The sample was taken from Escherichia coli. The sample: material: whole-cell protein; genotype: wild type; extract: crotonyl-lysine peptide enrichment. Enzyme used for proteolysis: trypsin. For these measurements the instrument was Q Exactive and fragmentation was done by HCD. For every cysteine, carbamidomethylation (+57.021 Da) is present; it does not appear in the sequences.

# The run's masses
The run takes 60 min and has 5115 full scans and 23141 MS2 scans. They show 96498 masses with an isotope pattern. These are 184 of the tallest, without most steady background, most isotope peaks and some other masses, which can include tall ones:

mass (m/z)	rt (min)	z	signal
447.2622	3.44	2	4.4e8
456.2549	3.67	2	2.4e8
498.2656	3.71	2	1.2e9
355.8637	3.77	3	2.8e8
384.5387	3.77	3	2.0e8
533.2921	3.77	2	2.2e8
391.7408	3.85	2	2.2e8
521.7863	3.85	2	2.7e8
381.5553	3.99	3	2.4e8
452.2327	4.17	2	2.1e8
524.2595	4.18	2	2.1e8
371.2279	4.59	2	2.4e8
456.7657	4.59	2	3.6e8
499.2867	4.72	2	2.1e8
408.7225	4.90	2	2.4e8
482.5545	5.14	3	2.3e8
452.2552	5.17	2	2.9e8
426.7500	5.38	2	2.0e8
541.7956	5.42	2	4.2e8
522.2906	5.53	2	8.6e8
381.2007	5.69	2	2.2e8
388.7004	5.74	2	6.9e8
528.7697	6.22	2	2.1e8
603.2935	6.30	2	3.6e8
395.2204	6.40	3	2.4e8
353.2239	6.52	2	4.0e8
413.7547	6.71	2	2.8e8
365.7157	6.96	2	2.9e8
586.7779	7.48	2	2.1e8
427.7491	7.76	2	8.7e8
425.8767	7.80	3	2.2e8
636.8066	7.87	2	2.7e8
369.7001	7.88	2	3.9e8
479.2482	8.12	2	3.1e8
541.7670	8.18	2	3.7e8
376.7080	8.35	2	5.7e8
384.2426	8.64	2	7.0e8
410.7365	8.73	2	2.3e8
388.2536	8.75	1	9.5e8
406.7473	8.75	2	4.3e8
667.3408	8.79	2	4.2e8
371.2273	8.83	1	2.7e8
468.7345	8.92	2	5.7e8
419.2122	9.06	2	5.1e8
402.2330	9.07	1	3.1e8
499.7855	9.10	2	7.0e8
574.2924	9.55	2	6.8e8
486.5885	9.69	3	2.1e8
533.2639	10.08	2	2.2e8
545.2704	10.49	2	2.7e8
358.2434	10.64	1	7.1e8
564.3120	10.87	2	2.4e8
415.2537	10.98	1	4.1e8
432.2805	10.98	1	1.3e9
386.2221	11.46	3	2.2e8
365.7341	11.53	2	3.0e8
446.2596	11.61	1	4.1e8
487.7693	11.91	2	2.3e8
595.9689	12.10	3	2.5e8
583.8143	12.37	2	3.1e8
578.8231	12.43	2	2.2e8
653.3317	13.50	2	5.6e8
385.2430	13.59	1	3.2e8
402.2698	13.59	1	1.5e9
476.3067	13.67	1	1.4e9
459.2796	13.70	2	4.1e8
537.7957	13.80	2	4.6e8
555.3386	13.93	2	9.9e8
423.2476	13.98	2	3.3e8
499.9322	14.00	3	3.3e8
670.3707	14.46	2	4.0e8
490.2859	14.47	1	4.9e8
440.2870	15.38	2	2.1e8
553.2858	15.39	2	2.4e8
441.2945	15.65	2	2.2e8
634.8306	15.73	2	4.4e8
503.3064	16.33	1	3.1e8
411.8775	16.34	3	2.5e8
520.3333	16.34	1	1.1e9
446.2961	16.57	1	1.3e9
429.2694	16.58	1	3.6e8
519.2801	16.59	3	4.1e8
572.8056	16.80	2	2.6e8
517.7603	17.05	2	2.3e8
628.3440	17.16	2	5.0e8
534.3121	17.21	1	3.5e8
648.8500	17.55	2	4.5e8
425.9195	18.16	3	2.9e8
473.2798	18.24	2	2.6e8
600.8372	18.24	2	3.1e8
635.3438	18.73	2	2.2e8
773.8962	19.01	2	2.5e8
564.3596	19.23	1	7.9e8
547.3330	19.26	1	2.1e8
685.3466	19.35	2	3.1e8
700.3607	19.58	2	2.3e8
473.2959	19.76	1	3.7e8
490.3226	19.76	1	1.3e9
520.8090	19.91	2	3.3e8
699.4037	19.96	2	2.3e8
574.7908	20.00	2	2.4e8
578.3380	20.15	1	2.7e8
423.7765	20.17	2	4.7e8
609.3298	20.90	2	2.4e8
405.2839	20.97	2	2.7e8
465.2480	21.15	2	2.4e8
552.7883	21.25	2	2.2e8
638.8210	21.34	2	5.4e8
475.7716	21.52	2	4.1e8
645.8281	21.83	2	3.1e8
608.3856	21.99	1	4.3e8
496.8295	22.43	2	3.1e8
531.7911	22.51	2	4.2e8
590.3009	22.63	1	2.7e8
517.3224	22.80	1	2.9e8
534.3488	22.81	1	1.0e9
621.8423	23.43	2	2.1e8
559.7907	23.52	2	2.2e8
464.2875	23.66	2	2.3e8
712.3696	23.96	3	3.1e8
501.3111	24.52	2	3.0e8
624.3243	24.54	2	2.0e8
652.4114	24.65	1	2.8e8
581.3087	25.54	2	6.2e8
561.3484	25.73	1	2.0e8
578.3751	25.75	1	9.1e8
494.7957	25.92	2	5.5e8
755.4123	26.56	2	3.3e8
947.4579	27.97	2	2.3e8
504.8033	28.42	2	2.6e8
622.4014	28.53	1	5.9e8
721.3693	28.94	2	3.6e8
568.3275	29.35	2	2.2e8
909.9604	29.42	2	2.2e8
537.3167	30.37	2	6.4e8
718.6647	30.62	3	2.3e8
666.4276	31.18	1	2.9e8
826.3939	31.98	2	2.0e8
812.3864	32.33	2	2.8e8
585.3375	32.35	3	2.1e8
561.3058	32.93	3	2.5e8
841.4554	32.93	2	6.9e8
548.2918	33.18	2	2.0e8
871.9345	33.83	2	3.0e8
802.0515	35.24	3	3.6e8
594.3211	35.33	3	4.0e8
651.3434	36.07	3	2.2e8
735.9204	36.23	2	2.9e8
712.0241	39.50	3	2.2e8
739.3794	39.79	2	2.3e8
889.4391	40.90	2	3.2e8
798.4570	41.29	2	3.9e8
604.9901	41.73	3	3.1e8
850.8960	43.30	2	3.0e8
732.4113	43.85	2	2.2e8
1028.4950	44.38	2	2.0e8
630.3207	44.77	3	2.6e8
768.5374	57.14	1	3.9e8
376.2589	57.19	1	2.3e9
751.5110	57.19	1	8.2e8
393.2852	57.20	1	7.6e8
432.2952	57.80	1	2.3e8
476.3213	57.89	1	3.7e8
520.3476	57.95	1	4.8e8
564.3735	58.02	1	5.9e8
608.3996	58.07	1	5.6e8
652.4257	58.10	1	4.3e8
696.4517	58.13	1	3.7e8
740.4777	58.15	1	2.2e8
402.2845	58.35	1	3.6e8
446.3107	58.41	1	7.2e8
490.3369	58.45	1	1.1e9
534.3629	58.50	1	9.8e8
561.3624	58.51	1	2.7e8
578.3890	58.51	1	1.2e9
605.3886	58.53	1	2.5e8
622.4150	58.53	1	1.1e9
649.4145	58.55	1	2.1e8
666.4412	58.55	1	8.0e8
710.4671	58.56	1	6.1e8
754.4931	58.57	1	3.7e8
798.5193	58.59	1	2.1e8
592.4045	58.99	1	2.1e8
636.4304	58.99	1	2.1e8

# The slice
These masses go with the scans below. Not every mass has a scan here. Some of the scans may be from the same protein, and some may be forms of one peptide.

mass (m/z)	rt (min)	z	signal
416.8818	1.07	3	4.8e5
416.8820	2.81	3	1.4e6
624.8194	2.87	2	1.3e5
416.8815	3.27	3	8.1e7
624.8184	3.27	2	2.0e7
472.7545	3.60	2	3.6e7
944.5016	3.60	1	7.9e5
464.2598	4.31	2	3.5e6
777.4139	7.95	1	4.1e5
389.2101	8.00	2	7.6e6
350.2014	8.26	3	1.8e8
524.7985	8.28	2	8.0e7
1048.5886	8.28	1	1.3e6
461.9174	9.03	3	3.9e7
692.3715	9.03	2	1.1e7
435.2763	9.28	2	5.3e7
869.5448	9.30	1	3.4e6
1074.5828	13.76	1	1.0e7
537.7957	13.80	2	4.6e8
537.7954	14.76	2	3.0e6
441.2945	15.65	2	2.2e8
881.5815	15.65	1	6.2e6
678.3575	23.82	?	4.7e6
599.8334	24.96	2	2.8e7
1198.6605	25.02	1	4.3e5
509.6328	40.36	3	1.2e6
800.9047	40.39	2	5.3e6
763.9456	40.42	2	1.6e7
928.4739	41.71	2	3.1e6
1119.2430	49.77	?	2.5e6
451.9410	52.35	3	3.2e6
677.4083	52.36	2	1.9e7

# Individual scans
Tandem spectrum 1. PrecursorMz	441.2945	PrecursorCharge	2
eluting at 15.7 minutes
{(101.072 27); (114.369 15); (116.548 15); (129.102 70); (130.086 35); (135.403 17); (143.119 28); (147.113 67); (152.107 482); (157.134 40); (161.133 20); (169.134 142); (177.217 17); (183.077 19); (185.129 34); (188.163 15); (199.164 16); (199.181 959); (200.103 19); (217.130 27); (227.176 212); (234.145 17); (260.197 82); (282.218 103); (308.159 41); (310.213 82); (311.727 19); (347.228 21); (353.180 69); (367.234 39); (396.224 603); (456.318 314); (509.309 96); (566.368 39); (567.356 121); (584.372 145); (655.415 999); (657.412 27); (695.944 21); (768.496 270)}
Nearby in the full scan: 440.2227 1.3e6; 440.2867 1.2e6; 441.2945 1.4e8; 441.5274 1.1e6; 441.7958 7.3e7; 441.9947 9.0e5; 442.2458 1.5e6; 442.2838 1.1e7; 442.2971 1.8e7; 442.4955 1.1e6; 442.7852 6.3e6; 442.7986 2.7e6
Marked peaks:
m/z 147.113: y1
m/z 260.197: y2
m/z 456.318: y3
m/z 584.372: y4
m/z 655.415: y5
m/z 768.496: y6
m/z 227.176: b2
m/z 129.102: y1-H2O
m/z 130.086: y1-NH3
m/z 566.368: y4-H2O
m/z 567.356: y4-NH3
m/z 199.181: a2
m/z 157.134: int LA-CO
m/z 185.129: int LA
m/z 200.103: int AQ
m/z 282.218: int K(+68.03)L-CO
m/z 310.213: int K(+68.03)L
m/z 396.224: int AQK(+68.03)
m/z 509.309: int LAQK(+68.03)
m/z 101.072: imm(Q)
Candidates, best first:
1. LLAQK(+68.03)LK [0.98]
Protein: Large ribosomal subunit protein uL4 (rplD, P60725)

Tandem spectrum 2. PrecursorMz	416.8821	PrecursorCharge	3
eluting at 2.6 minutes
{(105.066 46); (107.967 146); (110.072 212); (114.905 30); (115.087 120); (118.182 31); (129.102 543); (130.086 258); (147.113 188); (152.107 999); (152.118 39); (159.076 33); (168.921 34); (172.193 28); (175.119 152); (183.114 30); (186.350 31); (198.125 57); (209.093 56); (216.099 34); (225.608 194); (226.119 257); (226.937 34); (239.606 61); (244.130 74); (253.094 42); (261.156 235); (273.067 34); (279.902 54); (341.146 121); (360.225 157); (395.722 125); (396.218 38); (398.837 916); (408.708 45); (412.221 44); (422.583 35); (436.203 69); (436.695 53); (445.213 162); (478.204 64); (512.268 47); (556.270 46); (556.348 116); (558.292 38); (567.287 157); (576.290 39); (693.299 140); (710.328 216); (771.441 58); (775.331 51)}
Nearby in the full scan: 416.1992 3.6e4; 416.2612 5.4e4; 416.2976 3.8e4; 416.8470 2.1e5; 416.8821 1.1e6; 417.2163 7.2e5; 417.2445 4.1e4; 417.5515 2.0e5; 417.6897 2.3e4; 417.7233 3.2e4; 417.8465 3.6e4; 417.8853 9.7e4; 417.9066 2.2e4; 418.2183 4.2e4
Marked peaks:
m/z 147.113: y1
m/z 261.156: y2
m/z 360.225: y3
m/z 556.348: y4
m/z 771.441: y6
m/z 512.268: y8 2+
m/z 576.290: y9 2+
m/z 226.119: b2
m/z 341.146: b3
m/z 478.204: b4
m/z 239.606: b4 2+
m/z 693.299: b6
m/z 445.213: b7 2+
m/z 129.102: y1-H2O
m/z 130.086: y1-NH3
m/z 244.130: y2-NH3
m/z 567.287: y9-H2O 2+
m/z 209.093: b2-NH3
m/z 436.203: b7-H2O 2+
m/z 436.695: b7-NH3 2+
m/z 198.125: a2
m/z 412.221: int SQK(+68.03)
m/z 110.072: imm(H)
Candidates, best first:
1. PQDHSQK(+68.03)VNK [0.90]
Protein: Large ribosomal subunit protein uL4 (rplD, P60725)

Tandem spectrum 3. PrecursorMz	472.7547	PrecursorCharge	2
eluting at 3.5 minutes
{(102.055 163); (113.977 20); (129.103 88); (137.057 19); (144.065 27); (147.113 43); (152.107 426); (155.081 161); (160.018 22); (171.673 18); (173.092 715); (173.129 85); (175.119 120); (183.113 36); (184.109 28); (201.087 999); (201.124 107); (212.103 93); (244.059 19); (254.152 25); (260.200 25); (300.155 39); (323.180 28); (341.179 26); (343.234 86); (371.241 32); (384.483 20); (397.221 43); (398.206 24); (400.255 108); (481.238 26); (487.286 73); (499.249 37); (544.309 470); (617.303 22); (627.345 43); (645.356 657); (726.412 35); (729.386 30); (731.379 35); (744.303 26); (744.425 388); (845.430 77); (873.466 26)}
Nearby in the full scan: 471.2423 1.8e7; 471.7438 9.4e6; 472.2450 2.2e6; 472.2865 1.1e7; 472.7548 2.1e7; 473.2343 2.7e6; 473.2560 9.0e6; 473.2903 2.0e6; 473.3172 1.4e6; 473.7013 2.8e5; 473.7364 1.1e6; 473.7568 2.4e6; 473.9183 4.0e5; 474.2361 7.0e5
Marked peaks:
m/z 147.113: y1
m/z 343.234: y2
m/z 400.255: y3
m/z 487.286: y4
m/z 544.309: y5
m/z 645.356: y6
m/z 323.180: y6 2+
m/z 744.425: y7
m/z 873.466: y8
m/z 201.087: b2
m/z 300.155: b3
m/z 129.103: y1-H2O
m/z 627.345: y6-H2O
m/z 726.412: y7-H2O
m/z 173.092: a2
m/z 173.129: int VT-CO
m/z 183.113: int VT-H2O
m/z 201.124: int VT
m/z 254.152: int GK(+68.03)
m/z 341.179: int SGK(+68.03)
m/z 398.206: int GSGK(+68.03)
m/z 102.055: imm(E)
Candidates, best first:
1. AEVTGSGK(+68.03)K [0.90]
Protein: Large ribosomal subunit protein uL4 (rplD, P60725)

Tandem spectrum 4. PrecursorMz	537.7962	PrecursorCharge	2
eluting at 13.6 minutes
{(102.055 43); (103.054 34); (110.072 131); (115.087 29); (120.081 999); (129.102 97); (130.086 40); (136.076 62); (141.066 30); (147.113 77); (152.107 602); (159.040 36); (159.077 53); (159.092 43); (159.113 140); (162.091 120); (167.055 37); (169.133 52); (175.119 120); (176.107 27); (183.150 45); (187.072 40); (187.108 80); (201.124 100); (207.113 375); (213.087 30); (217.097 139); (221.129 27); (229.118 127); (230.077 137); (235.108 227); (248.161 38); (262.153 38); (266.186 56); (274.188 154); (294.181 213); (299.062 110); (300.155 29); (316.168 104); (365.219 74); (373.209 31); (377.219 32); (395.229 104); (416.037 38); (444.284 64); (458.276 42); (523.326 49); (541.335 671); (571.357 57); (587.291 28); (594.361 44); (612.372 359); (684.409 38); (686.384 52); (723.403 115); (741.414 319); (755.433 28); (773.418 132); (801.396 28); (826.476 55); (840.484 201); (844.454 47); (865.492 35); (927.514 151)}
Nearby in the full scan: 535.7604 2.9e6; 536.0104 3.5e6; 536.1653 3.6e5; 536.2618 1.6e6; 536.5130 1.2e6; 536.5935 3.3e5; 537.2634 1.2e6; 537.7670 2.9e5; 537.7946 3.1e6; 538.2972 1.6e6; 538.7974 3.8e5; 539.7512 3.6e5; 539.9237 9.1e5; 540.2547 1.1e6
Marked peaks:
m/z 147.113: y1
m/z 248.161: y2
m/z 444.284: y3
m/z 541.335: y4
m/z 612.372: y5
m/z 741.414: y6
m/z 840.484: y7
m/z 927.514: y8
m/z 235.108: b2
m/z 129.102: y1-H2O
m/z 130.086: y1-NH3
m/z 523.326: y4-H2O
m/z 594.361: y5-H2O
m/z 723.403: y6-H2O
m/z 217.097: b2-H2O
m/z 316.168: b3-H2O
m/z 207.113: a2
m/z 159.113: int SV-CO
m/z 187.108: int SV
m/z 201.124: int VE-CO
m/z 229.118: int VE
m/z 266.186: int PK(+68.03)-CO
m/z 294.181: int PK(+68.03)
m/z 300.155: int VEA
m/z 365.219: int APK(+68.03)
m/z 377.219: int PK(+68.03)T-H2O
m/z 395.229: int PK(+68.03)T
m/z 102.055: imm(E)
m/z 120.081: imm(F)
Candidates, best first:
1. FSVEAPK(+68.03)TK [0.99]
Protein: Large ribosomal subunit protein uL4 (rplD, P60725)

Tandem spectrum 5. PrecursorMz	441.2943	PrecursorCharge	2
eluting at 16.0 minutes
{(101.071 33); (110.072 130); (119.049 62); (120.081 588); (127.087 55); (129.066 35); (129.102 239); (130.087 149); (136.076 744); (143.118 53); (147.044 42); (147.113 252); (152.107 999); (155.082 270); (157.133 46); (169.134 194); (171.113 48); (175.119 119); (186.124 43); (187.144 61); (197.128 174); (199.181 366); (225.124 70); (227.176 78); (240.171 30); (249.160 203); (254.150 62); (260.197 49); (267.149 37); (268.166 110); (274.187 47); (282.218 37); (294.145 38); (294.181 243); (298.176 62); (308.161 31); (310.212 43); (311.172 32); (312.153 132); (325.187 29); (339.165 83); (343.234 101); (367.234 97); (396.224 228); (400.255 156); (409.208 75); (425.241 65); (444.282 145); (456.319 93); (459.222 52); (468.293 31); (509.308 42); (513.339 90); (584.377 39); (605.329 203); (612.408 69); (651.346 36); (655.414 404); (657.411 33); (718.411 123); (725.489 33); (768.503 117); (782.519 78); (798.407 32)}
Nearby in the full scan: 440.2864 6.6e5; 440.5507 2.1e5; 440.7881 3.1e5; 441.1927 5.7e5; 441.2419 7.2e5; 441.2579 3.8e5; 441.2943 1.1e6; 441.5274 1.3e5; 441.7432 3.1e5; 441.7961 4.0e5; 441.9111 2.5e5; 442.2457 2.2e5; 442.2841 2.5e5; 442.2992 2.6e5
The same precursor as scan 1 and at about the same time. The peaks in common include that scan's b2, y1, y2, y3, y4, y5 and y6.
Marked peaks:
m/z 147.113: y1
m/z 260.197: y2
m/z 456.319: y3
m/z 584.377: y4
m/z 655.414: y5
m/z 768.503: y6
m/z 227.176: b2
m/z 129.102: y1-H2O
m/z 130.087: y1-NH3
m/z 199.181: a2
m/z 101.071: imm(Q)
Candidates, best first:
1. LLAQK(+68.03)LK [0.98]
Protein: Large ribosomal subunit protein uL4 (rplD, P60725)

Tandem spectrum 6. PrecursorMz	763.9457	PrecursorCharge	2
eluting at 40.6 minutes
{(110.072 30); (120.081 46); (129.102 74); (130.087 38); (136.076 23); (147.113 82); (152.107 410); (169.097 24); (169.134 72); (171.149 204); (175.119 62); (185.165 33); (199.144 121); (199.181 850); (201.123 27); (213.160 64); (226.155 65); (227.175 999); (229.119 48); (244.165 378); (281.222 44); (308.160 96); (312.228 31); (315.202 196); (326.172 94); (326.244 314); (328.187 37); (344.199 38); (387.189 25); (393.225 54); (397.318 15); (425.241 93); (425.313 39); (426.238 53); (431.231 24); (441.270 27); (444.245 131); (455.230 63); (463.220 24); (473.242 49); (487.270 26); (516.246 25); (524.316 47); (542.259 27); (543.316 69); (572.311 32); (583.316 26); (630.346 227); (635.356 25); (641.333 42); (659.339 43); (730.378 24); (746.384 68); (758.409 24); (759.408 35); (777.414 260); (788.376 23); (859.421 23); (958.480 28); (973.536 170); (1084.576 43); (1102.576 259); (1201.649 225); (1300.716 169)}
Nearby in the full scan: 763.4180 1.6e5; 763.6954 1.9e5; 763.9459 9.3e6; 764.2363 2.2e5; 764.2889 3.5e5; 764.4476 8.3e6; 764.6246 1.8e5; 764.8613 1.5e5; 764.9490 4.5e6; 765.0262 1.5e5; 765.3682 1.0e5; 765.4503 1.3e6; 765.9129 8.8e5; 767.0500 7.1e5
Marked peaks:
m/z 147.113: y1
m/z 244.165: y2
m/z 315.202: y3
m/z 444.245: y4
m/z 543.316: y5
m/z 630.346: y6
m/z 777.414: y7
m/z 973.536: y8
m/z 487.270: y8 2+
m/z 1102.576: y9
m/z 1201.649: y10
m/z 1300.716: y11
m/z 227.175: b2
m/z 326.244: b3
m/z 425.313: b4
m/z 129.102: y1-H2O
m/z 130.087: y1-NH3
m/z 226.155: y2-H2O
m/z 426.238: y4-H2O
m/z 759.408: y7-H2O
m/z 1084.576: y9-H2O
m/z 199.181: a2
m/z 397.318: a4
m/z 169.097: int AP
m/z 171.149: int VV-CO
m/z 185.165: int IV-CO
m/z 199.144: int VV
m/z 201.123: int VE-CO
m/z 213.160: int IV
m/z 229.119: int VE
m/z 308.160: int EK(+68.03)-H2O
m/z 312.228: int IVV
m/z 326.172: int EK(+68.03)
m/z 328.187: int VVE
m/z 344.199: int K(+68.03)F
m/z 387.189: int SVEA
m/z 425.241: int VEK(+68.03)
m/z 431.231: int K(+68.03)FS
m/z 441.270: int IVVE
m/z 455.230: int EK(+68.03)F-H2O
m/z 463.220: int FSVE
m/z 473.242: int EK(+68.03)F
m/z 572.311: int VEK(+68.03)F
m/z 120.081: imm(F)
Candidates, best first:
1. LIVVEK(+68.03)FSVEAPK [0.99]
Protein: Large ribosomal subunit protein uL4 (rplD, P60725)

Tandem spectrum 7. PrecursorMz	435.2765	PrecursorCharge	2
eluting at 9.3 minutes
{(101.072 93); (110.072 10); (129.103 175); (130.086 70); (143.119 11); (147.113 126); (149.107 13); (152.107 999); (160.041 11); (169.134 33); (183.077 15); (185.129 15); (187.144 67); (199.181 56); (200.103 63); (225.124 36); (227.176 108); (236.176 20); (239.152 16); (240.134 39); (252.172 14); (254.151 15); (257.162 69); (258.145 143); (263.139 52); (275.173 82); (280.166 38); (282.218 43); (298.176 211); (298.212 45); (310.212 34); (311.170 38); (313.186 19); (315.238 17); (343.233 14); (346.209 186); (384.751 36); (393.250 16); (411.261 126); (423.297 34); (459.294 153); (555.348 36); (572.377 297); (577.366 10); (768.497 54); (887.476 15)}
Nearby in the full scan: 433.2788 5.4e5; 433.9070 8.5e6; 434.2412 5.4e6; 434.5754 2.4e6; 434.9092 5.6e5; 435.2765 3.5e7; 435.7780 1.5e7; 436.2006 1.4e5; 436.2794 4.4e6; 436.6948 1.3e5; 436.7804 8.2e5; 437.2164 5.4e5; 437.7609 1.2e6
Marked peaks:
m/z 147.113: y1
m/z 275.173: y2
m/z 346.209: y3
m/z 459.294: y4
m/z 572.377: y5
m/z 768.497: y6
m/z 384.751: y6 2+
m/z 298.176: b2
m/z 411.261: b3
m/z 129.103: y1-H2O
m/z 130.086: y1-NH3
m/z 257.162: y2-H2O
m/z 258.145: y2-NH3
m/z 555.348: y5-NH3
m/z 280.166: b2-H2O
m/z 393.250: b3-H2O
m/z 577.366: b5-H2O
m/z 185.129: int LA
m/z 199.181: int LL-CO
m/z 200.103: int AQ
m/z 227.176: int LL
m/z 282.218: int K(+68.03)L-CO
m/z 298.212: int LLA
m/z 310.212: int K(+68.03)L
m/z 313.186: int LAQ
m/z 423.297: int K(+68.03)LL
m/z 101.072: imm(Q)
Candidates, best first:
1. TK(+68.03)LLAQK [0.99]
Protein: Large ribosomal subunit protein uL4 (rplD, P60725)

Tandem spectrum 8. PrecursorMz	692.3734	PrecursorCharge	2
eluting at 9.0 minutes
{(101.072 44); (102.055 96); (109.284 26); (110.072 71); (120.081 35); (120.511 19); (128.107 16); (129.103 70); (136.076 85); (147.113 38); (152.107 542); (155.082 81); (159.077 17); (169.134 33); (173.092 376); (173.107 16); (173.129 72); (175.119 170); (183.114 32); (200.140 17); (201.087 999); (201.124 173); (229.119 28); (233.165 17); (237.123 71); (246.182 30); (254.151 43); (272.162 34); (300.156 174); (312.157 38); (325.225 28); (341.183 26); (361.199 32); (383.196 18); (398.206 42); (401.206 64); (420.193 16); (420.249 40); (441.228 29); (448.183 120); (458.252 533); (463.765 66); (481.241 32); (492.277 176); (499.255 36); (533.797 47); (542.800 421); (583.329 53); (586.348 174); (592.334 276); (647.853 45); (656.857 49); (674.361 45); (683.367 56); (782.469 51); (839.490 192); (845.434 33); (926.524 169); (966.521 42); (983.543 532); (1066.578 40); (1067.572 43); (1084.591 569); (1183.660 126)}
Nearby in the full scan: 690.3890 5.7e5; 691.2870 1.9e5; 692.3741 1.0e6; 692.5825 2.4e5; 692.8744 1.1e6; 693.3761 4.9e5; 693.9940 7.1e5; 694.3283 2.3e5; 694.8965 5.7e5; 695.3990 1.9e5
Relative to scan 3, this peptide measures about 439.24 Da heavier. Recurring here: scan 3's b2 and b3. Shifted by that mass: scan 3's y1 to 586.348 (y4 here), y2 to 782.469 (y5 here), y3 to 839.490 (y6 here), y4 to 926.524 (y7 here), y5 to 983.543 (y8 here).
Marked peaks:
m/z 175.119: y1
m/z 361.199: y2
m/z 458.252: y3
m/z 586.348: y4
m/z 782.469: y5
m/z 839.490: y6
m/z 420.249: y6 2+
m/z 926.524: y7
m/z 463.765: y7 2+
m/z 983.543: y8
m/z 492.277: y8 2+
m/z 1084.591: y9
m/z 542.800: y9 2+
m/z 1183.660: y10
m/z 592.334: y10 2+
m/z 656.857: y11 2+
m/z 201.087: b2
m/z 300.156: b3
m/z 401.206: b4
m/z 441.228: y3-NH3
m/z 966.521: y8-NH3
m/z 1066.578: y9-H2O
m/z 1067.572: y9-NH3
m/z 533.797: y9-H2O 2+
m/z 583.329: y10-H2O 2+
m/z 647.853: y11-H2O 2+
m/z 383.196: b4-H2O
m/z 173.092: a2
m/z 272.162: a3
m/z 683.367: p-H2O 2+
m/z 159.077: int TG
m/z 173.129: int VT-CO
m/z 183.114: int VT-H2O
m/z 201.124: int VT
m/z 229.119: int EV
m/z 254.151: int GK(+68.03)
m/z 325.225: int K(+68.03)K
m/z 341.183: int SGK(+68.03)
m/z 398.206: int GSGK(+68.03)
m/z 102.055: imm(E)
Candidates, best first:
1. AEVTGSGK(+68.03)KPWR [0.99]
Protein: Large ribosomal subunit protein uL4 (rplD, P60725)

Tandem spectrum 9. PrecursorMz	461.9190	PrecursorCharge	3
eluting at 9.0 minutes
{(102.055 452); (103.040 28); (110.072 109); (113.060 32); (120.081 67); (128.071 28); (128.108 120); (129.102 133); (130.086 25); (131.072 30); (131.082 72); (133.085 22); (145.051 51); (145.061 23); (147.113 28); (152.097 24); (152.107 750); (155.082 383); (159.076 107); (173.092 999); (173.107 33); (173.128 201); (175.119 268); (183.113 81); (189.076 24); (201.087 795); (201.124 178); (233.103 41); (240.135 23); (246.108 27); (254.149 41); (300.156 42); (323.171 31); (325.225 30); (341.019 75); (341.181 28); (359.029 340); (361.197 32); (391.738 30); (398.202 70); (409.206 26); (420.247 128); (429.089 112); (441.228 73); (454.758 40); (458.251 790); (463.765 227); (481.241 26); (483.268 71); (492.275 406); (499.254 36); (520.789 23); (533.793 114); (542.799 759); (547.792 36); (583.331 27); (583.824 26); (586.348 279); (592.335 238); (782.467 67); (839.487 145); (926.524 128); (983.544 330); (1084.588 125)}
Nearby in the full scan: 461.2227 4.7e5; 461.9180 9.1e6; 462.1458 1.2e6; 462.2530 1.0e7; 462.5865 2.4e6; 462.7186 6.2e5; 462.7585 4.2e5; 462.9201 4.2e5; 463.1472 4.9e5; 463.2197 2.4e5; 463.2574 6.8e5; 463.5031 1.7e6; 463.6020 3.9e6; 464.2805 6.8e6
The same neutral mass as scan 8, in a different charge state and at about the same time. Recurring here: that scan's y6 2+, y7, y7 2+, y8, y8 2+, y9, y9 2+ and y10 2+.
Marked peaks:
m/z 175.119: y1
m/z 361.197: y2
m/z 458.251: y3
m/z 586.348: y4
m/z 782.467: y5
m/z 391.738: y5 2+
m/z 839.487: y6
m/z 420.247: y6 2+
m/z 926.524: y7
m/z 463.765: y7 2+
m/z 983.544: y8
m/z 492.275: y8 2+
m/z 1084.588: y9
m/z 542.799: y9 2+
m/z 592.335: y10 2+
m/z 201.087: b2
m/z 300.156: b3
m/z 441.228: y3-NH3
m/z 454.758: y7-H2O 2+
m/z 483.268: y8-H2O 2+
m/z 533.793: y9-H2O 2+
m/z 583.331: y10-H2O 2+
m/z 583.824: y10-NH3 2+
m/z 173.092: a2
m/z 131.082: int TG-CO
m/z 145.061: int GS
m/z 159.076: int TG
m/z 173.128: int VT-CO
m/z 183.113: int VT-H2O
m/z 201.124: int VT
m/z 246.108: int TGS
m/z 254.149: int GK(+68.03)
m/z 323.171: int SGK(+68.03)-H2O
m/z 325.225: int K(+68.03)K
m/z 341.181: int SGK(+68.03)
m/z 398.202: int GSGK(+68.03)
m/z 102.055: imm(E)
Candidates, best first:
1. AEVTGSGK(+68.03)KPWR [0.98]
Protein: Large ribosomal subunit protein uL4 (rplD, P60725)

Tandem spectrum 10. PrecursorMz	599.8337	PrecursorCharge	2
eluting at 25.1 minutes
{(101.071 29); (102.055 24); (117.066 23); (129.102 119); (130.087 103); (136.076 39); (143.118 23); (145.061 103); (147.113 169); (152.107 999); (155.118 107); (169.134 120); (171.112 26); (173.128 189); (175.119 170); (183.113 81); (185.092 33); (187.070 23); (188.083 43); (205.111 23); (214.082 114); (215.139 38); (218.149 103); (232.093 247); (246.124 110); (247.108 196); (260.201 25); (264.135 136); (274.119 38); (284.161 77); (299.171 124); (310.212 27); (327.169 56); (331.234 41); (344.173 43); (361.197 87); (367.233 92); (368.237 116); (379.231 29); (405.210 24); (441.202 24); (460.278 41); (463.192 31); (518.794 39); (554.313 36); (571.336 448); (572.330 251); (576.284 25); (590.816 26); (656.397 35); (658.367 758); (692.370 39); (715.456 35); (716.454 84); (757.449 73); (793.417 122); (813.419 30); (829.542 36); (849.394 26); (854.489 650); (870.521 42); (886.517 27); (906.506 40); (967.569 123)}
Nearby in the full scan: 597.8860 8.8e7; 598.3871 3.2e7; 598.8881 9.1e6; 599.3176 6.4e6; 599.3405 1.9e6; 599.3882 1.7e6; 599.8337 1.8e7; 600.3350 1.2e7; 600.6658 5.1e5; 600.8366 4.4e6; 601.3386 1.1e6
Marked peaks:
m/z 175.119: y1
m/z 361.197: y2
m/z 571.336: y4
m/z 658.367: y5
m/z 854.489: y6
m/z 967.569: y7
m/z 145.061: b2
m/z 232.093: b3
m/z 344.173: y2-NH3
m/z 554.313: y4-NH3
m/z 214.082: b3-H2O
m/z 327.169: b4-H2O
m/z 117.066: a2
m/z 185.092: int SP
m/z 284.161: int K(+68.03)S
m/z 310.212: int IK(+68.03)
Candidates, best first:
1. SGSIK(+68.03)SPIWR [0.99]
Protein: Large ribosomal subunit protein uL4 (rplD, P60725)

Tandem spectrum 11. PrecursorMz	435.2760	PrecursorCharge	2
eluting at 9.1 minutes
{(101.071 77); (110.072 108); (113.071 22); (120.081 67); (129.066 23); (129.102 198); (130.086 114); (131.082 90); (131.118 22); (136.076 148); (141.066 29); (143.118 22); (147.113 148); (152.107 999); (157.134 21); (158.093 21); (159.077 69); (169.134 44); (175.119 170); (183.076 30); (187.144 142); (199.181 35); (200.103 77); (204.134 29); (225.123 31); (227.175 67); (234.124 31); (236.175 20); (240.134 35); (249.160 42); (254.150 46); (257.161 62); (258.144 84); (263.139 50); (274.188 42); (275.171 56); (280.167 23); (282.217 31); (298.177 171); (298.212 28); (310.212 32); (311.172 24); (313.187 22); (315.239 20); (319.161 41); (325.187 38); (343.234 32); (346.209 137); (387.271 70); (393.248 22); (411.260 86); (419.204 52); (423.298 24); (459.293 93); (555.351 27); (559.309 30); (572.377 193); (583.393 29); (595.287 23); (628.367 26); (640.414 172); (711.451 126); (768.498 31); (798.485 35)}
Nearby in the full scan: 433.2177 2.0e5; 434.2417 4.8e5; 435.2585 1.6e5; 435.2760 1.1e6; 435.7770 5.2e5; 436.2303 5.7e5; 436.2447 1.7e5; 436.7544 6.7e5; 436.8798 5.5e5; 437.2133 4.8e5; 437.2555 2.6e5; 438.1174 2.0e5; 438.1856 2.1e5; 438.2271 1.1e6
The same precursor as scan 7 and at about the same time. Recurring here: that scan's b2, b3, y1, y2, y3, y4, y5 and y6.
Marked peaks:
m/z 147.113: y1
m/z 275.171: y2
m/z 346.209: y3
m/z 459.293: y4
m/z 572.377: y5
m/z 768.498: y6
m/z 298.177: b2
m/z 411.260: b3
m/z 129.102: y1-H2O
m/z 130.086: y1-NH3
m/z 257.161: y2-H2O
m/z 258.144: y2-NH3
m/z 555.351: y5-NH3
m/z 280.167: b2-H2O
m/z 393.248: b3-H2O
m/z 298.212: int LLA
m/z 313.187: int LAQ
m/z 423.298: int K(+68.03)LL
m/z 101.071: imm(Q)
Candidates, best first:
1. TK(+68.03)LLAQK [0.99]
Protein: Large ribosomal subunit protein uL4 (rplD, P60725)

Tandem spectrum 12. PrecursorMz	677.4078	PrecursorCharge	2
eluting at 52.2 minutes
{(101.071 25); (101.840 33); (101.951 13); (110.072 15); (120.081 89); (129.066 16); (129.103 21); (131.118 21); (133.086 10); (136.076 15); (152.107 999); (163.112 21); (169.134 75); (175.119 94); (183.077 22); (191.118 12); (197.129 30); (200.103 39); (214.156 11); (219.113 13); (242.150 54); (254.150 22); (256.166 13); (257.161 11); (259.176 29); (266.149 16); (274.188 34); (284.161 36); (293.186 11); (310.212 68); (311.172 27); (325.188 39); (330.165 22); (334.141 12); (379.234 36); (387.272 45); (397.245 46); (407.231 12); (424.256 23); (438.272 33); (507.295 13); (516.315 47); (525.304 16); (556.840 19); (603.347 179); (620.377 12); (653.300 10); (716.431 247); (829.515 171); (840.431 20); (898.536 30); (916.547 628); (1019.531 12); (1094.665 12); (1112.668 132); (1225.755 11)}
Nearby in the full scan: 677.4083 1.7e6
Marked peaks:
m/z 175.119: y1
m/z 274.188: y2
m/z 387.272: y3
m/z 516.315: y4
m/z 603.347: y5
m/z 716.431: y6
m/z 829.515: y7
m/z 916.547: y8
m/z 1112.668: y9
m/z 556.840: y9 2+
m/z 1225.755: y10
m/z 129.066: b2
m/z 242.150: b3
m/z 438.272: b4
m/z 525.304: b5
m/z 257.161: y2-NH3
m/z 898.536: y8-H2O
m/z 1094.665: y9-H2O
m/z 507.295: b5-H2O
m/z 620.377: b6-H2O
m/z 101.071: a2
m/z 214.156: a3
m/z 256.166: int K(+68.03)S-CO
m/z 266.149: int K(+68.03)S-H2O
m/z 284.161: int K(+68.03)S
m/z 310.212: int LK(+68.03)
m/z 330.165: int LSE
m/z 379.234: int LK(+68.03)S-H2O
m/z 397.245: int LK(+68.03)S
Candidates, best first:
1. GALK(+68.03)SILSELVR [0.99]
Protein: Large ribosomal subunit protein uL4 (rplD, P60725)

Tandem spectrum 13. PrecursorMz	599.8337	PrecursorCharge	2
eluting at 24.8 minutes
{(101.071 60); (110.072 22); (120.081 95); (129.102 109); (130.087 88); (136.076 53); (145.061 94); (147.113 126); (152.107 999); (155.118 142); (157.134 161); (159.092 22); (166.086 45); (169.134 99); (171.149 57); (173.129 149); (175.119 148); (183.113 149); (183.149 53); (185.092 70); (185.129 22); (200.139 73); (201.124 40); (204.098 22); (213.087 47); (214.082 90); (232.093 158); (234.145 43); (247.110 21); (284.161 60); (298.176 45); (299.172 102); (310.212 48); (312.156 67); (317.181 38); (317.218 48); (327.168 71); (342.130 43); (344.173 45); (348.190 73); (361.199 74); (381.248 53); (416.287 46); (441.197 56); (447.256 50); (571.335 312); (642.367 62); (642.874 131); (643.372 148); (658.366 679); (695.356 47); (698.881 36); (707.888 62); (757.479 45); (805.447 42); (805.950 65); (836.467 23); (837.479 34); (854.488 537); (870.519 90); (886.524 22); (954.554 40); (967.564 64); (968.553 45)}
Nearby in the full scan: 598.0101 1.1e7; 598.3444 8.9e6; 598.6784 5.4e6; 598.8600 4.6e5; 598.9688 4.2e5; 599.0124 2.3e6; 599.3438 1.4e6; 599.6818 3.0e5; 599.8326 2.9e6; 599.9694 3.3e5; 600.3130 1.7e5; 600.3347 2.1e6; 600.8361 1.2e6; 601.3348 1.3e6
The same precursor as scan 10 and at about the same time. Recurring here: that scan's b2, b3, y1, y2, y4, y5, y6 and y7.
Marked peaks:
m/z 175.119: y1
m/z 361.199: y2
m/z 571.335: y4
m/z 658.366: y5
m/z 854.488: y6
m/z 967.564: y7
m/z 145.061: b2
m/z 232.093: b3
m/z 344.173: y2-NH3
m/z 214.082: b3-H2O
m/z 327.168: b4-H2O
m/z 204.098: a3
m/z 298.176: int SPI
m/z 159.092: imm(W)
Candidates, best first:
1. SGSIK(+68.03)SPIWR [0.99]
Protein: Large ribosomal subunit protein uL4 (rplD, P60725)

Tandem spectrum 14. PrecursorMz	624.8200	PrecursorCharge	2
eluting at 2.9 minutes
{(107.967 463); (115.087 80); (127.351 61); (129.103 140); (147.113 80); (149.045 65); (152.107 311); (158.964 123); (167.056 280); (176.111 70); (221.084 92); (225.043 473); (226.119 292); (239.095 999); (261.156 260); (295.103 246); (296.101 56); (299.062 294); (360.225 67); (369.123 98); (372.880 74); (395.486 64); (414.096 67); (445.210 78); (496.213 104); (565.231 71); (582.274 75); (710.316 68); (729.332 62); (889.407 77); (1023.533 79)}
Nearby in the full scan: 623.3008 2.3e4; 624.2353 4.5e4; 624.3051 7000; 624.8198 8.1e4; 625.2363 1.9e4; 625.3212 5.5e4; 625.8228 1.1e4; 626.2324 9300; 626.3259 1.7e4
Same neutral mass as scan 2, in a different charge state and at about the same time. The peaks in common include that scan's b2, b7 2+, y1, y2 and y3.
Marked peaks:
m/z 147.113: y1
m/z 261.156: y2
m/z 360.225: y3
m/z 1023.533: y8
m/z 226.119: b2
m/z 565.231: b5
m/z 889.407: b7
m/z 445.210: b7 2+
m/z 129.103: y1-H2O
Candidates, best first:
1. PQDHSQK(+68.03)VNK [0.90]
Protein: Large ribosomal subunit protein uL4 (rplD, P60725)

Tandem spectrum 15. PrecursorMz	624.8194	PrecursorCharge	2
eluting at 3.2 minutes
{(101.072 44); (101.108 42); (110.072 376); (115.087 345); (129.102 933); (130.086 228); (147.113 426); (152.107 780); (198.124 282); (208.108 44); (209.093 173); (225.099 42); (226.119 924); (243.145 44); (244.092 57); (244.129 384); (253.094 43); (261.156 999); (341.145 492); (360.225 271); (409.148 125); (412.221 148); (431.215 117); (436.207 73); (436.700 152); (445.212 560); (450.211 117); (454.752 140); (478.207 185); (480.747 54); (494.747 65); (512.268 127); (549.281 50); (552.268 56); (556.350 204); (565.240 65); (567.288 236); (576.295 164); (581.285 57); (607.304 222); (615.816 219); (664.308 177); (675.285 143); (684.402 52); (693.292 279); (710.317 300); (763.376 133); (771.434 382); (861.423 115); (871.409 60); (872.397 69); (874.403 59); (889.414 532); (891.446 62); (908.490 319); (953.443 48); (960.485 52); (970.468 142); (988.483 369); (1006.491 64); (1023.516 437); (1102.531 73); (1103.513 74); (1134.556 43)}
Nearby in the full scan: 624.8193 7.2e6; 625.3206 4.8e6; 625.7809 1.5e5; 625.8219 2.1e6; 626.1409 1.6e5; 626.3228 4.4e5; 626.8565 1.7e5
The same neutral mass as scan 2, in a different charge state. Recurring here: that scan's b7 2+, y1, y2, y3, y4, y6, y8 2+ and y9 2+.
Marked peaks:
m/z 147.113: y1
m/z 261.156: y2
m/z 360.225: y3
m/z 556.350: y4
m/z 684.402: y5
m/z 771.434: y6
m/z 908.490: y7
m/z 454.752: y7 2+
m/z 1023.516: y8
m/z 512.268: y8 2+
m/z 576.295: y9 2+
m/z 226.119: b2
m/z 341.145: b3
m/z 478.207: b4
m/z 565.240: b5
m/z 693.292: b6
m/z 889.414: b7
m/z 445.212: b7 2+
m/z 988.483: b8
m/z 494.747: b8 2+
m/z 1102.531: b9
m/z 129.102: y1-H2O
m/z 130.086: y1-NH3
m/z 243.145: y2-H2O
m/z 244.129: y2-NH3
m/z 1006.491: y8-NH3
m/z 1134.556: y9-NH3
m/z 567.288: y9-H2O 2+
m/z 208.108: b2-H2O
m/z 209.093: b2-NH3
m/z 675.285: b6-H2O
m/z 871.409: b7-H2O
m/z 872.397: b7-NH3
m/z 436.207: b7-H2O 2+
m/z 436.700: b7-NH3 2+
m/z 970.468: b8-H2O
m/z 198.124: a2
m/z 450.211: a4
m/z 861.423: a7
m/z 960.485: a8
m/z 615.816: p-H2O 2+
m/z 225.099: int HS
m/z 244.092: int QD
m/z 253.094: int DH
m/z 412.221: int SQK(+68.03)
m/z 549.281: int HSQK(+68.03)
m/z 101.072: imm(Q)
m/z 101.108: imm(K)
m/z 110.072: imm(H)
Candidates, best first:
1. PQDHSQK(+68.03)VNK [0.90]
Protein: Large ribosomal subunit protein uL4 (rplD, P60725)

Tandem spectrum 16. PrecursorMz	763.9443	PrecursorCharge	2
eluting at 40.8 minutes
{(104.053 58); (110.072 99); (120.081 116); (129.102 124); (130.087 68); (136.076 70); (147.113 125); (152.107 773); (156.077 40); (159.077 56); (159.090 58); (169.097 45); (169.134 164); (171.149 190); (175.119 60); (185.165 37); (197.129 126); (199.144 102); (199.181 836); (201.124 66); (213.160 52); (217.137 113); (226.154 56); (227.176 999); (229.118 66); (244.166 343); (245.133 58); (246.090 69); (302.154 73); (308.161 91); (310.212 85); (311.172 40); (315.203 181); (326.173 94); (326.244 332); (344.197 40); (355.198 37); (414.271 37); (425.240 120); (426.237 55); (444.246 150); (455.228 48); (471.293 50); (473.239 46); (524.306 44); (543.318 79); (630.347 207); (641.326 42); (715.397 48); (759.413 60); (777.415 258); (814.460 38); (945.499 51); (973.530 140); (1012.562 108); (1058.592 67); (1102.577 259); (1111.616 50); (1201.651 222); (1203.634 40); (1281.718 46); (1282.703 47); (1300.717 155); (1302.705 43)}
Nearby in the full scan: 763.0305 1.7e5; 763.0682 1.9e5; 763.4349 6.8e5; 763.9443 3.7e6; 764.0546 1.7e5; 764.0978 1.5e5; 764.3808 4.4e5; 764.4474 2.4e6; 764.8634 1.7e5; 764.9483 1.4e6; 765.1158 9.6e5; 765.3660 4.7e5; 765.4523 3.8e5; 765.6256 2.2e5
Same precursor as scan 6 and at about the same time. Shared peaks include scan 6's y4, y5, y6, y7, y8, y9, y10 and y11.
Marked peaks:
m/z 147.113: y1
m/z 244.166: y2
m/z 315.203: y3
m/z 444.246: y4
m/z 543.318: y5
m/z 630.347: y6
m/z 777.415: y7
m/z 973.530: y8
m/z 1102.577: y9
m/z 1201.651: y10
m/z 1300.717: y11
m/z 227.176: b2
m/z 326.244: b3
m/z 129.102: y1-H2O
m/z 130.087: y1-NH3
m/z 226.154: y2-H2O
m/z 426.237: y4-H2O
m/z 1282.703: y11-H2O
m/z 199.181: a2
m/z 169.097: int AP
m/z 171.149: int VV-CO
m/z 185.165: int IV-CO
m/z 199.144: int VV
m/z 201.124: int VE-CO
m/z 213.160: int IV
m/z 229.118: int VE
m/z 308.161: int EK(+68.03)-H2O
m/z 326.173: int EK(+68.03)
m/z 344.197: int K(+68.03)F
m/z 425.240: int VEK(+68.03)
m/z 455.228: int EK(+68.03)F-H2O
m/z 473.239: int EK(+68.03)F
m/z 524.306: int VVEK(+68.03)
m/z 120.081: imm(F)
Candidates, best first:
1. LIVVEK(+68.03)FSVEAPK [0.99]
Protein: Large ribosomal subunit protein uL4 (rplD, P60725)

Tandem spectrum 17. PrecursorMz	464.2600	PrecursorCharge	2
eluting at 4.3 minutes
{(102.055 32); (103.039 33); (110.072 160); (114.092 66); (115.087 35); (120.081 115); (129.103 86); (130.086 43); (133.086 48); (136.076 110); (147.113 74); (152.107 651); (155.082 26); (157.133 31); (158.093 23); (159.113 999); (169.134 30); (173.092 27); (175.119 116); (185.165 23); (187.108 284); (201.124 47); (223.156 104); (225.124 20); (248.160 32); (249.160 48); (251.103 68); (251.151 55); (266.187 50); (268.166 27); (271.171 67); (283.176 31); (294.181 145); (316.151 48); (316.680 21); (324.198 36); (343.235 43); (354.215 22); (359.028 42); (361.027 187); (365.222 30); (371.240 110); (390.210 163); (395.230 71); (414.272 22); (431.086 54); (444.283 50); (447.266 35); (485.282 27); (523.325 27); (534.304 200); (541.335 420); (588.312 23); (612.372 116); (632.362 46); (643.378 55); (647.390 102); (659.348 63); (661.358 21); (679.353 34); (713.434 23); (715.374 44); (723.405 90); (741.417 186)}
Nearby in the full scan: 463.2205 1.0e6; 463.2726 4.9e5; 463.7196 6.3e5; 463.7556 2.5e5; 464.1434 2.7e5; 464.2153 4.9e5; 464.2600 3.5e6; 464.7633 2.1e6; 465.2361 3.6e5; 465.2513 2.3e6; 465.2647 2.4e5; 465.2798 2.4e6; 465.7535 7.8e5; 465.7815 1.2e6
Relative to scan 4, the neutral mass is about 147.07 Da lighter. The peaks in common include scan 4's y1, y2, y3, y4, y5 and y6.
Marked peaks:
m/z 147.113: y1
m/z 248.160: y2
m/z 444.283: y3
m/z 541.335: y4
m/z 271.171: y4 2+
m/z 612.372: y5
m/z 741.417: y6
m/z 187.108: b2
m/z 316.151: b3
m/z 129.103: y1-H2O
m/z 130.086: y1-NH3
m/z 523.325: y4-H2O
m/z 723.405: y6-H2O
m/z 159.113: a2
m/z 365.222: int APK(+68.03)
m/z 395.230: int PK(+68.03)T
m/z 102.055: imm(E)
Candidates, best first:
1. SVEAPK(+68.03)TK [0.90]
Protein: Large ribosomal subunit protein uL4 (rplD, P60725)

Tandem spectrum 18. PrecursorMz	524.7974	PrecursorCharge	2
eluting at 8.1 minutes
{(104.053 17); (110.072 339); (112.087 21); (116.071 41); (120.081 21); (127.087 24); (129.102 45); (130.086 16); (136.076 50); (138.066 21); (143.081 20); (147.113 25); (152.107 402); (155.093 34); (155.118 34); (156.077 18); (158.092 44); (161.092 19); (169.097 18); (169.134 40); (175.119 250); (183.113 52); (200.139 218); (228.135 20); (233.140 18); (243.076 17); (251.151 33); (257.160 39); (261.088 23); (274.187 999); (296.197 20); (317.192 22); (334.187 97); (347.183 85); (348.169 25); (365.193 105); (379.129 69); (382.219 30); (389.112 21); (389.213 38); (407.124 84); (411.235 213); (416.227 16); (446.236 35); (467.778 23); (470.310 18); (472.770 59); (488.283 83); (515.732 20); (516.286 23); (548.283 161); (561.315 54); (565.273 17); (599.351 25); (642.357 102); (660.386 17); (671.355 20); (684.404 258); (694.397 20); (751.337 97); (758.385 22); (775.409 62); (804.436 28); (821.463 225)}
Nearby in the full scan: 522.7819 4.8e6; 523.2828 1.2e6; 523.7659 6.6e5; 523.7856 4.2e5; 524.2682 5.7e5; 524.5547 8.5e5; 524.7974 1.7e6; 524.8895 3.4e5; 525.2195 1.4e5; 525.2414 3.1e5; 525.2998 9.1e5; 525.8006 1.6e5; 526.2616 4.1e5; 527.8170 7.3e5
Marked peaks:
m/z 175.119: y1
m/z 274.187: y2
m/z 389.213: y3
m/z 488.283: y4
m/z 684.404: y5
m/z 821.463: y6
m/z 411.235: y6 2+
m/z 467.778: y7 2+
m/z 228.135: b2
m/z 365.193: b3
m/z 561.315: b4
m/z 660.386: b5
m/z 775.409: b6
m/z 158.092: y1-NH3
m/z 257.160: y2-NH3
m/z 804.436: y6-NH3
m/z 347.183: b3-H2O
m/z 348.169: b3-NH3
m/z 758.385: b6-NH3
m/z 200.139: a2
m/z 516.286: p-NH3 2+
m/z 251.151: int LH
m/z 296.197: int K(+68.03)V
m/z 334.187: int HK(+68.03)
m/z 548.283: int HK(+68.03)VD
m/z 110.072: imm(H)
m/z 112.087: imm(R-NH3)
Candidates, best first:
1. NLHK(+68.03)VDVR [0.99]
Protein: Large ribosomal subunit protein uL4 (rplD, P60725)

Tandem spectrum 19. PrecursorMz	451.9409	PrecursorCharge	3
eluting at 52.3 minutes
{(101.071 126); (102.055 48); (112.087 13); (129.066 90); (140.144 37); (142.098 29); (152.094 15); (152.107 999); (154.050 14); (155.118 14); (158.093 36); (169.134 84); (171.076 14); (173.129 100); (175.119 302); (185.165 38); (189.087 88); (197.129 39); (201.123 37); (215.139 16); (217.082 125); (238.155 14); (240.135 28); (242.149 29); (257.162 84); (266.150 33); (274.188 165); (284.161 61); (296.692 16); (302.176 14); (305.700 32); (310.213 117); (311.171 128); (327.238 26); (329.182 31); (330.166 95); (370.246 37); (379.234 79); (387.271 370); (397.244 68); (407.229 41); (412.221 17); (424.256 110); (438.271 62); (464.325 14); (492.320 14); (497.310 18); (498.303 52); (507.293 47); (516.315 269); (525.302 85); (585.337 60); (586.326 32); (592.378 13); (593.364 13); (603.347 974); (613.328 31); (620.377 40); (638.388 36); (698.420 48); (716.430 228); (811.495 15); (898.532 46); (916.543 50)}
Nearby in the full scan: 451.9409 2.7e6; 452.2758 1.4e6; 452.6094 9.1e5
Same neutral mass as scan 12, at another charge and at about the same time. Recurring here: scan 12's b5, y1, y2, y3, y4, y5, y6 and y8.
Marked peaks:
m/z 175.119: y1
m/z 274.188: y2
m/z 387.271: y3
m/z 516.315: y4
m/z 603.347: y5
m/z 302.176: y5 2+
m/z 716.430: y6
m/z 916.543: y8
m/z 129.066: b2
m/z 242.149: b3
m/z 438.271: b4
m/z 525.302: b5
m/z 638.388: b6
m/z 158.093: y1-NH3
m/z 257.162: y2-NH3
m/z 370.246: y3-NH3
m/z 498.303: y4-H2O
m/z 585.337: y5-H2O
m/z 586.326: y5-NH3
m/z 698.420: y6-H2O
m/z 898.532: y8-H2O
m/z 507.293: b5-H2O
m/z 620.377: b6-H2O
m/z 101.071: a2
m/z 497.310: a5
m/z 173.129: int SI-CO
m/z 189.087: int SE-CO
m/z 201.123: int SI
m/z 217.082: int SE
m/z 266.150: int K(+68.03)S-H2O
m/z 284.161: int K(+68.03)S
m/z 310.213: int LK(+68.03)
m/z 330.166: int LSE
m/z 379.234: int LK(+68.03)S-H2O
m/z 397.244: int LK(+68.03)S
m/z 102.055: imm(E)
m/z 112.087: imm(R-NH3)
Candidates, best first:
1. GALK(+68.03)SILSELVR [0.99]
Protein: Large ribosomal subunit protein uL4 (rplD, P60725)

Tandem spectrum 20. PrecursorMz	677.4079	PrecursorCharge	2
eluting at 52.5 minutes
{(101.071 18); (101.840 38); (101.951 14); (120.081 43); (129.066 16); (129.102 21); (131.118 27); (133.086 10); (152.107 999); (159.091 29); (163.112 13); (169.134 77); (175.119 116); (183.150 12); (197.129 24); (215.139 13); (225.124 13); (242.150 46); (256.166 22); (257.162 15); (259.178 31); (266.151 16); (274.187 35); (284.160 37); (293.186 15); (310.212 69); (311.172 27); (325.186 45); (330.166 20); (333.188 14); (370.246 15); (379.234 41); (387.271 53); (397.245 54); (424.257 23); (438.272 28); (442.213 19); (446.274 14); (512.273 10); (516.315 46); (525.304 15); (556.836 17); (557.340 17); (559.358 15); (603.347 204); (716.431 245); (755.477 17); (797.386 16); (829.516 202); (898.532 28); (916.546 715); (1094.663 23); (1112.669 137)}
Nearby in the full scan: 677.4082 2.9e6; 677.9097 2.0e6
Same precursor as scan 12 and at about the same time. The peaks in common include that scan's y3, y4, y5, y6, y7, y8, y9 and y9 2+.
Marked peaks:
m/z 175.119: y1
m/z 274.187: y2
m/z 387.271: y3
m/z 516.315: y4
m/z 603.347: y5
m/z 716.431: y6
m/z 829.516: y7
m/z 916.546: y8
m/z 1112.669: y9
m/z 556.836: y9 2+
m/z 129.066: b2
m/z 242.150: b3
m/z 438.272: b4
m/z 525.304: b5
m/z 257.162: y2-NH3
m/z 370.246: y3-NH3
m/z 898.532: y8-H2O
m/z 1094.663: y9-H2O
m/z 101.071: a2
m/z 256.166: int K(+68.03)S-CO
m/z 266.151: int K(+68.03)S-H2O
m/z 284.160: int K(+68.03)S
m/z 310.212: int LK(+68.03)
m/z 330.166: int LSE
m/z 379.234: int LK(+68.03)S-H2O
m/z 397.245: int LK(+68.03)S
m/z 557.340: y9 2+ iso1
Candidates, best first:
1. GALK(+68.03)SILSELVR [0.99]
Protein: Large ribosomal subunit protein uL4 (rplD, P60725)

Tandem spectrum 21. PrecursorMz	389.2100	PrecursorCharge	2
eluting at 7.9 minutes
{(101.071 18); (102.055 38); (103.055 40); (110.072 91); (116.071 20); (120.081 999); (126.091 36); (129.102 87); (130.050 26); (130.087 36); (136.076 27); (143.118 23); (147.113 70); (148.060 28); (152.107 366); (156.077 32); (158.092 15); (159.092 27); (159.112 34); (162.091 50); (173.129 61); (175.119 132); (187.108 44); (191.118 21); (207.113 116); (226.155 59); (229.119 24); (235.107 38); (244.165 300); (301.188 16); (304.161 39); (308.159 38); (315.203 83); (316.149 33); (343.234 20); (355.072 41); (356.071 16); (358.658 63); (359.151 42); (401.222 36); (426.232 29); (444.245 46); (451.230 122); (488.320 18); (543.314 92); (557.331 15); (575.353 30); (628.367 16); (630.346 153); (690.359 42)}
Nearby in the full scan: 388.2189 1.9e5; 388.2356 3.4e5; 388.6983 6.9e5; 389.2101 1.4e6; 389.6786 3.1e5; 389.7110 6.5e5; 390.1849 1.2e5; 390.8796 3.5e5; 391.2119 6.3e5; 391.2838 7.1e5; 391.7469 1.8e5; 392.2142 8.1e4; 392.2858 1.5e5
Against scan 4, this peptide measures about 297.17 Da lighter. Recurring here: scan 4's b2 and y1. Shifted by that mass: that scan's y4 to 244.165 (y2 here), y5 to 315.203 (y3 here), y6 to 444.245 (y4 here), y7 to 543.314 (y5 here), y8 to 630.346 (y6 here).
Marked peaks:
m/z 147.113: y1
m/z 244.165: y2
m/z 315.203: y3
m/z 444.245: y4
m/z 543.314: y5
m/z 630.346: y6
m/z 235.107: b2
m/z 129.102: y1-H2O
m/z 130.087: y1-NH3
m/z 226.155: y2-H2O
m/z 426.232: y4-H2O
m/z 207.113: a2
m/z 159.112: int SV-CO
m/z 187.108: int SV
m/z 229.119: int VE
m/z 316.149: int SVE
m/z 102.055: imm(E)
m/z 120.081: imm(F)
Candidates, best first:
1. FSVEAPK [0.99]
Protein: Large ribosomal subunit protein uL4 (rplD, P60725)

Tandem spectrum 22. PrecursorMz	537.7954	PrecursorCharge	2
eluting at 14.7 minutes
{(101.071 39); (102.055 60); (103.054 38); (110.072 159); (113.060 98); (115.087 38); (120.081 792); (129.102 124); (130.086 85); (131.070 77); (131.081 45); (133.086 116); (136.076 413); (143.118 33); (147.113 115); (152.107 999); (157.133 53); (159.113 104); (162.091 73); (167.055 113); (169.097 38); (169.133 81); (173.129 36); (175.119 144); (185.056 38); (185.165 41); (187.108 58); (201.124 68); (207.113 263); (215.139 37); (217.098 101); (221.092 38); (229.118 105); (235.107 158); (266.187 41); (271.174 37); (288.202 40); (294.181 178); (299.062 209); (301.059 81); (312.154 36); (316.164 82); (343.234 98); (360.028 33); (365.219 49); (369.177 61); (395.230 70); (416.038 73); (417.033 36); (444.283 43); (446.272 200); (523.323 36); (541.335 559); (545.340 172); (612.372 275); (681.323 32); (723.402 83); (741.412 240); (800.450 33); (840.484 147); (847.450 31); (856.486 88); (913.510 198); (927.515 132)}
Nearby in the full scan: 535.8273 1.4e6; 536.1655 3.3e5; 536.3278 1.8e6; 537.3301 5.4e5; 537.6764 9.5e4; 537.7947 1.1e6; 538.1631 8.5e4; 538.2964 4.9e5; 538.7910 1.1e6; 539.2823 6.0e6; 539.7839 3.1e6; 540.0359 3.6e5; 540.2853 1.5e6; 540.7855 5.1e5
Same precursor as scan 4. Shared peaks include that scan's b2, y1, y3, y4, y5, y6, y7 and y8.
Marked peaks:
m/z 147.113: y1
m/z 444.283: y3
m/z 541.335: y4
m/z 271.174: y4 2+
m/z 612.372: y5
m/z 741.412: y6
m/z 840.484: y7
m/z 927.515: y8
m/z 235.107: b2
m/z 129.102: y1-H2O
m/z 130.086: y1-NH3
m/z 523.323: y4-H2O
m/z 723.402: y6-H2O
m/z 217.098: b2-H2O
m/z 316.164: b3-H2O
m/z 207.113: a2
m/z 365.219: int APK(+68.03)
m/z 395.230: int PK(+68.03)T
m/z 102.055: imm(E)
m/z 120.081: imm(F)
Candidates, best first:
1. FSVEAPK(+68.03)TK [0.98]
Protein: Large ribosomal subunit protein uL4 (rplD, P60725)

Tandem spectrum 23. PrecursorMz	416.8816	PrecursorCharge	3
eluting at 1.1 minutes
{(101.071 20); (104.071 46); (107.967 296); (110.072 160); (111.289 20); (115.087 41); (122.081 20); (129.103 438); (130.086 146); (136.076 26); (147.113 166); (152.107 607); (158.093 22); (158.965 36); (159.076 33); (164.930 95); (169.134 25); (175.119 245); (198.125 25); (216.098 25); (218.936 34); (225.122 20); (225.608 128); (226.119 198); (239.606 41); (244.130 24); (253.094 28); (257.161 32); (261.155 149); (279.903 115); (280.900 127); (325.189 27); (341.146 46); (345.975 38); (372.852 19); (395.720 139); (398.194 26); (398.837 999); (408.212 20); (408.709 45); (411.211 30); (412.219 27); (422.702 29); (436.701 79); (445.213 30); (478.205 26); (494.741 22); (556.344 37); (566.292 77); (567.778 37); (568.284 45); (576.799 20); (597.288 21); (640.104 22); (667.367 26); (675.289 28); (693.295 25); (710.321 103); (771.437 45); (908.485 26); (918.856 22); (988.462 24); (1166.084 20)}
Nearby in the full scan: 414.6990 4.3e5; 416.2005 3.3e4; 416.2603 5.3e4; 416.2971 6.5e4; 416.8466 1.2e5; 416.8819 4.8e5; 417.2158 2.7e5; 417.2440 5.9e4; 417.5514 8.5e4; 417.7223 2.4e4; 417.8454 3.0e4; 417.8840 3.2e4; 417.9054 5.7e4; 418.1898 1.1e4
Same neutral mass as scan 15, in a different charge state, but 2 min earlier. Recurring here: that scan's b3, b4, b6, b7 2+, y1, y2, y4 and y6.
Marked peaks:
m/z 147.113: y1
m/z 261.155: y2
m/z 556.344: y4
m/z 771.437: y6
m/z 226.119: b2
m/z 341.146: b3
m/z 478.205: b4
m/z 239.606: b4 2+
m/z 693.295: b6
m/z 445.213: b7 2+
m/z 129.103: y1-H2O
m/z 130.086: y1-NH3
m/z 244.130: y2-NH3
m/z 567.778: y9-NH3 2+
m/z 675.289: b6-H2O
m/z 436.701: b7-NH3 2+
m/z 198.125: a2
m/z 411.211: p-NH3 3+
m/z 412.219: int SQK(+68.03)
m/z 101.071: imm(Q)
m/z 110.072: imm(H)
m/z 568.284: y9-NH3 2+ iso1
Candidates, best first:
1. PQDHSQK(+68.03)VNK [0.90]
Protein: Large ribosomal subunit protein uL4 (rplD, P60725)

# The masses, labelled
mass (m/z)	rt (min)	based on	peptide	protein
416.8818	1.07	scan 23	PQDHSQK(+68.03)VNK	rplD
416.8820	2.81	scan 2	PQDHSQK(+68.03)VNK	rplD
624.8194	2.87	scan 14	PQDHSQK(+68.03)VNK	rplD
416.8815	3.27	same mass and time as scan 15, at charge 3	PQDHSQK(+68.03)VNK	rplD
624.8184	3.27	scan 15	PQDHSQK(+68.03)VNK	rplD
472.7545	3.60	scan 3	AEVTGSGK(+68.03)K	rplD
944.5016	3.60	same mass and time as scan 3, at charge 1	AEVTGSGK(+68.03)K	rplD
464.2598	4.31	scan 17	SVEAPK(+68.03)TK	rplD
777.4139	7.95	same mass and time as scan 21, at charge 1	FSVEAPK	rplD
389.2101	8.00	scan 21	FSVEAPK	rplD
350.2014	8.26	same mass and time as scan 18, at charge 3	NLHK(+68.03)VDVR	rplD
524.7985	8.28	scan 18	NLHK(+68.03)VDVR	rplD
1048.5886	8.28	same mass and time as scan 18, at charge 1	NLHK(+68.03)VDVR	rplD
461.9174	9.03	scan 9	AEVTGSGK(+68.03)KPWR	rplD
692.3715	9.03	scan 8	AEVTGSGK(+68.03)KPWR	rplD
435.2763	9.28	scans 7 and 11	TK(+68.03)LLAQK	rplD
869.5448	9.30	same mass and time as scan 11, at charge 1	TK(+68.03)LLAQK	rplD
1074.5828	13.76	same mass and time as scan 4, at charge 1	FSVEAPK(+68.03)TK	rplD
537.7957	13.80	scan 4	FSVEAPK(+68.03)TK	rplD
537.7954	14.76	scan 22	FSVEAPK(+68.03)TK	rplD
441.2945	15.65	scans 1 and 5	LLAQK(+68.03)LK	rplD
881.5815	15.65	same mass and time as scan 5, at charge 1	LLAQK(+68.03)LK	rplD
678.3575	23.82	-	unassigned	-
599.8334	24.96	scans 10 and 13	SGSIK(+68.03)SPIWR	rplD
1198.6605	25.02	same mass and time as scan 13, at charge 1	SGSIK(+68.03)SPIWR	rplD
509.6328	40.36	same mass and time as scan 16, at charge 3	LIVVEK(+68.03)FSVEAPK	rplD
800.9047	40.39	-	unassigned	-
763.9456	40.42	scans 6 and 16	LIVVEK(+68.03)FSVEAPK	rplD
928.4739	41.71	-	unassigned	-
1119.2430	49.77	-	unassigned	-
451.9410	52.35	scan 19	GALK(+68.03)SILSELVR	rplD
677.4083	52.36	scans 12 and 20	GALK(+68.03)SILSELVR	rplD

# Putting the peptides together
- Scans 1, 2, 3, 4, 5, 6, 7, 8, 9, 10, 11, 12, 13, 14, 15, 16, 17, 18, 19, 20, 21, 22 and 23: 12 peptides of Large ribosomal subunit protein uL4 (rplD, P60725). These scans cover residues 50-61, 70-79, 89-98, 103-114, 118-139 and 163-170 of its 201 residues.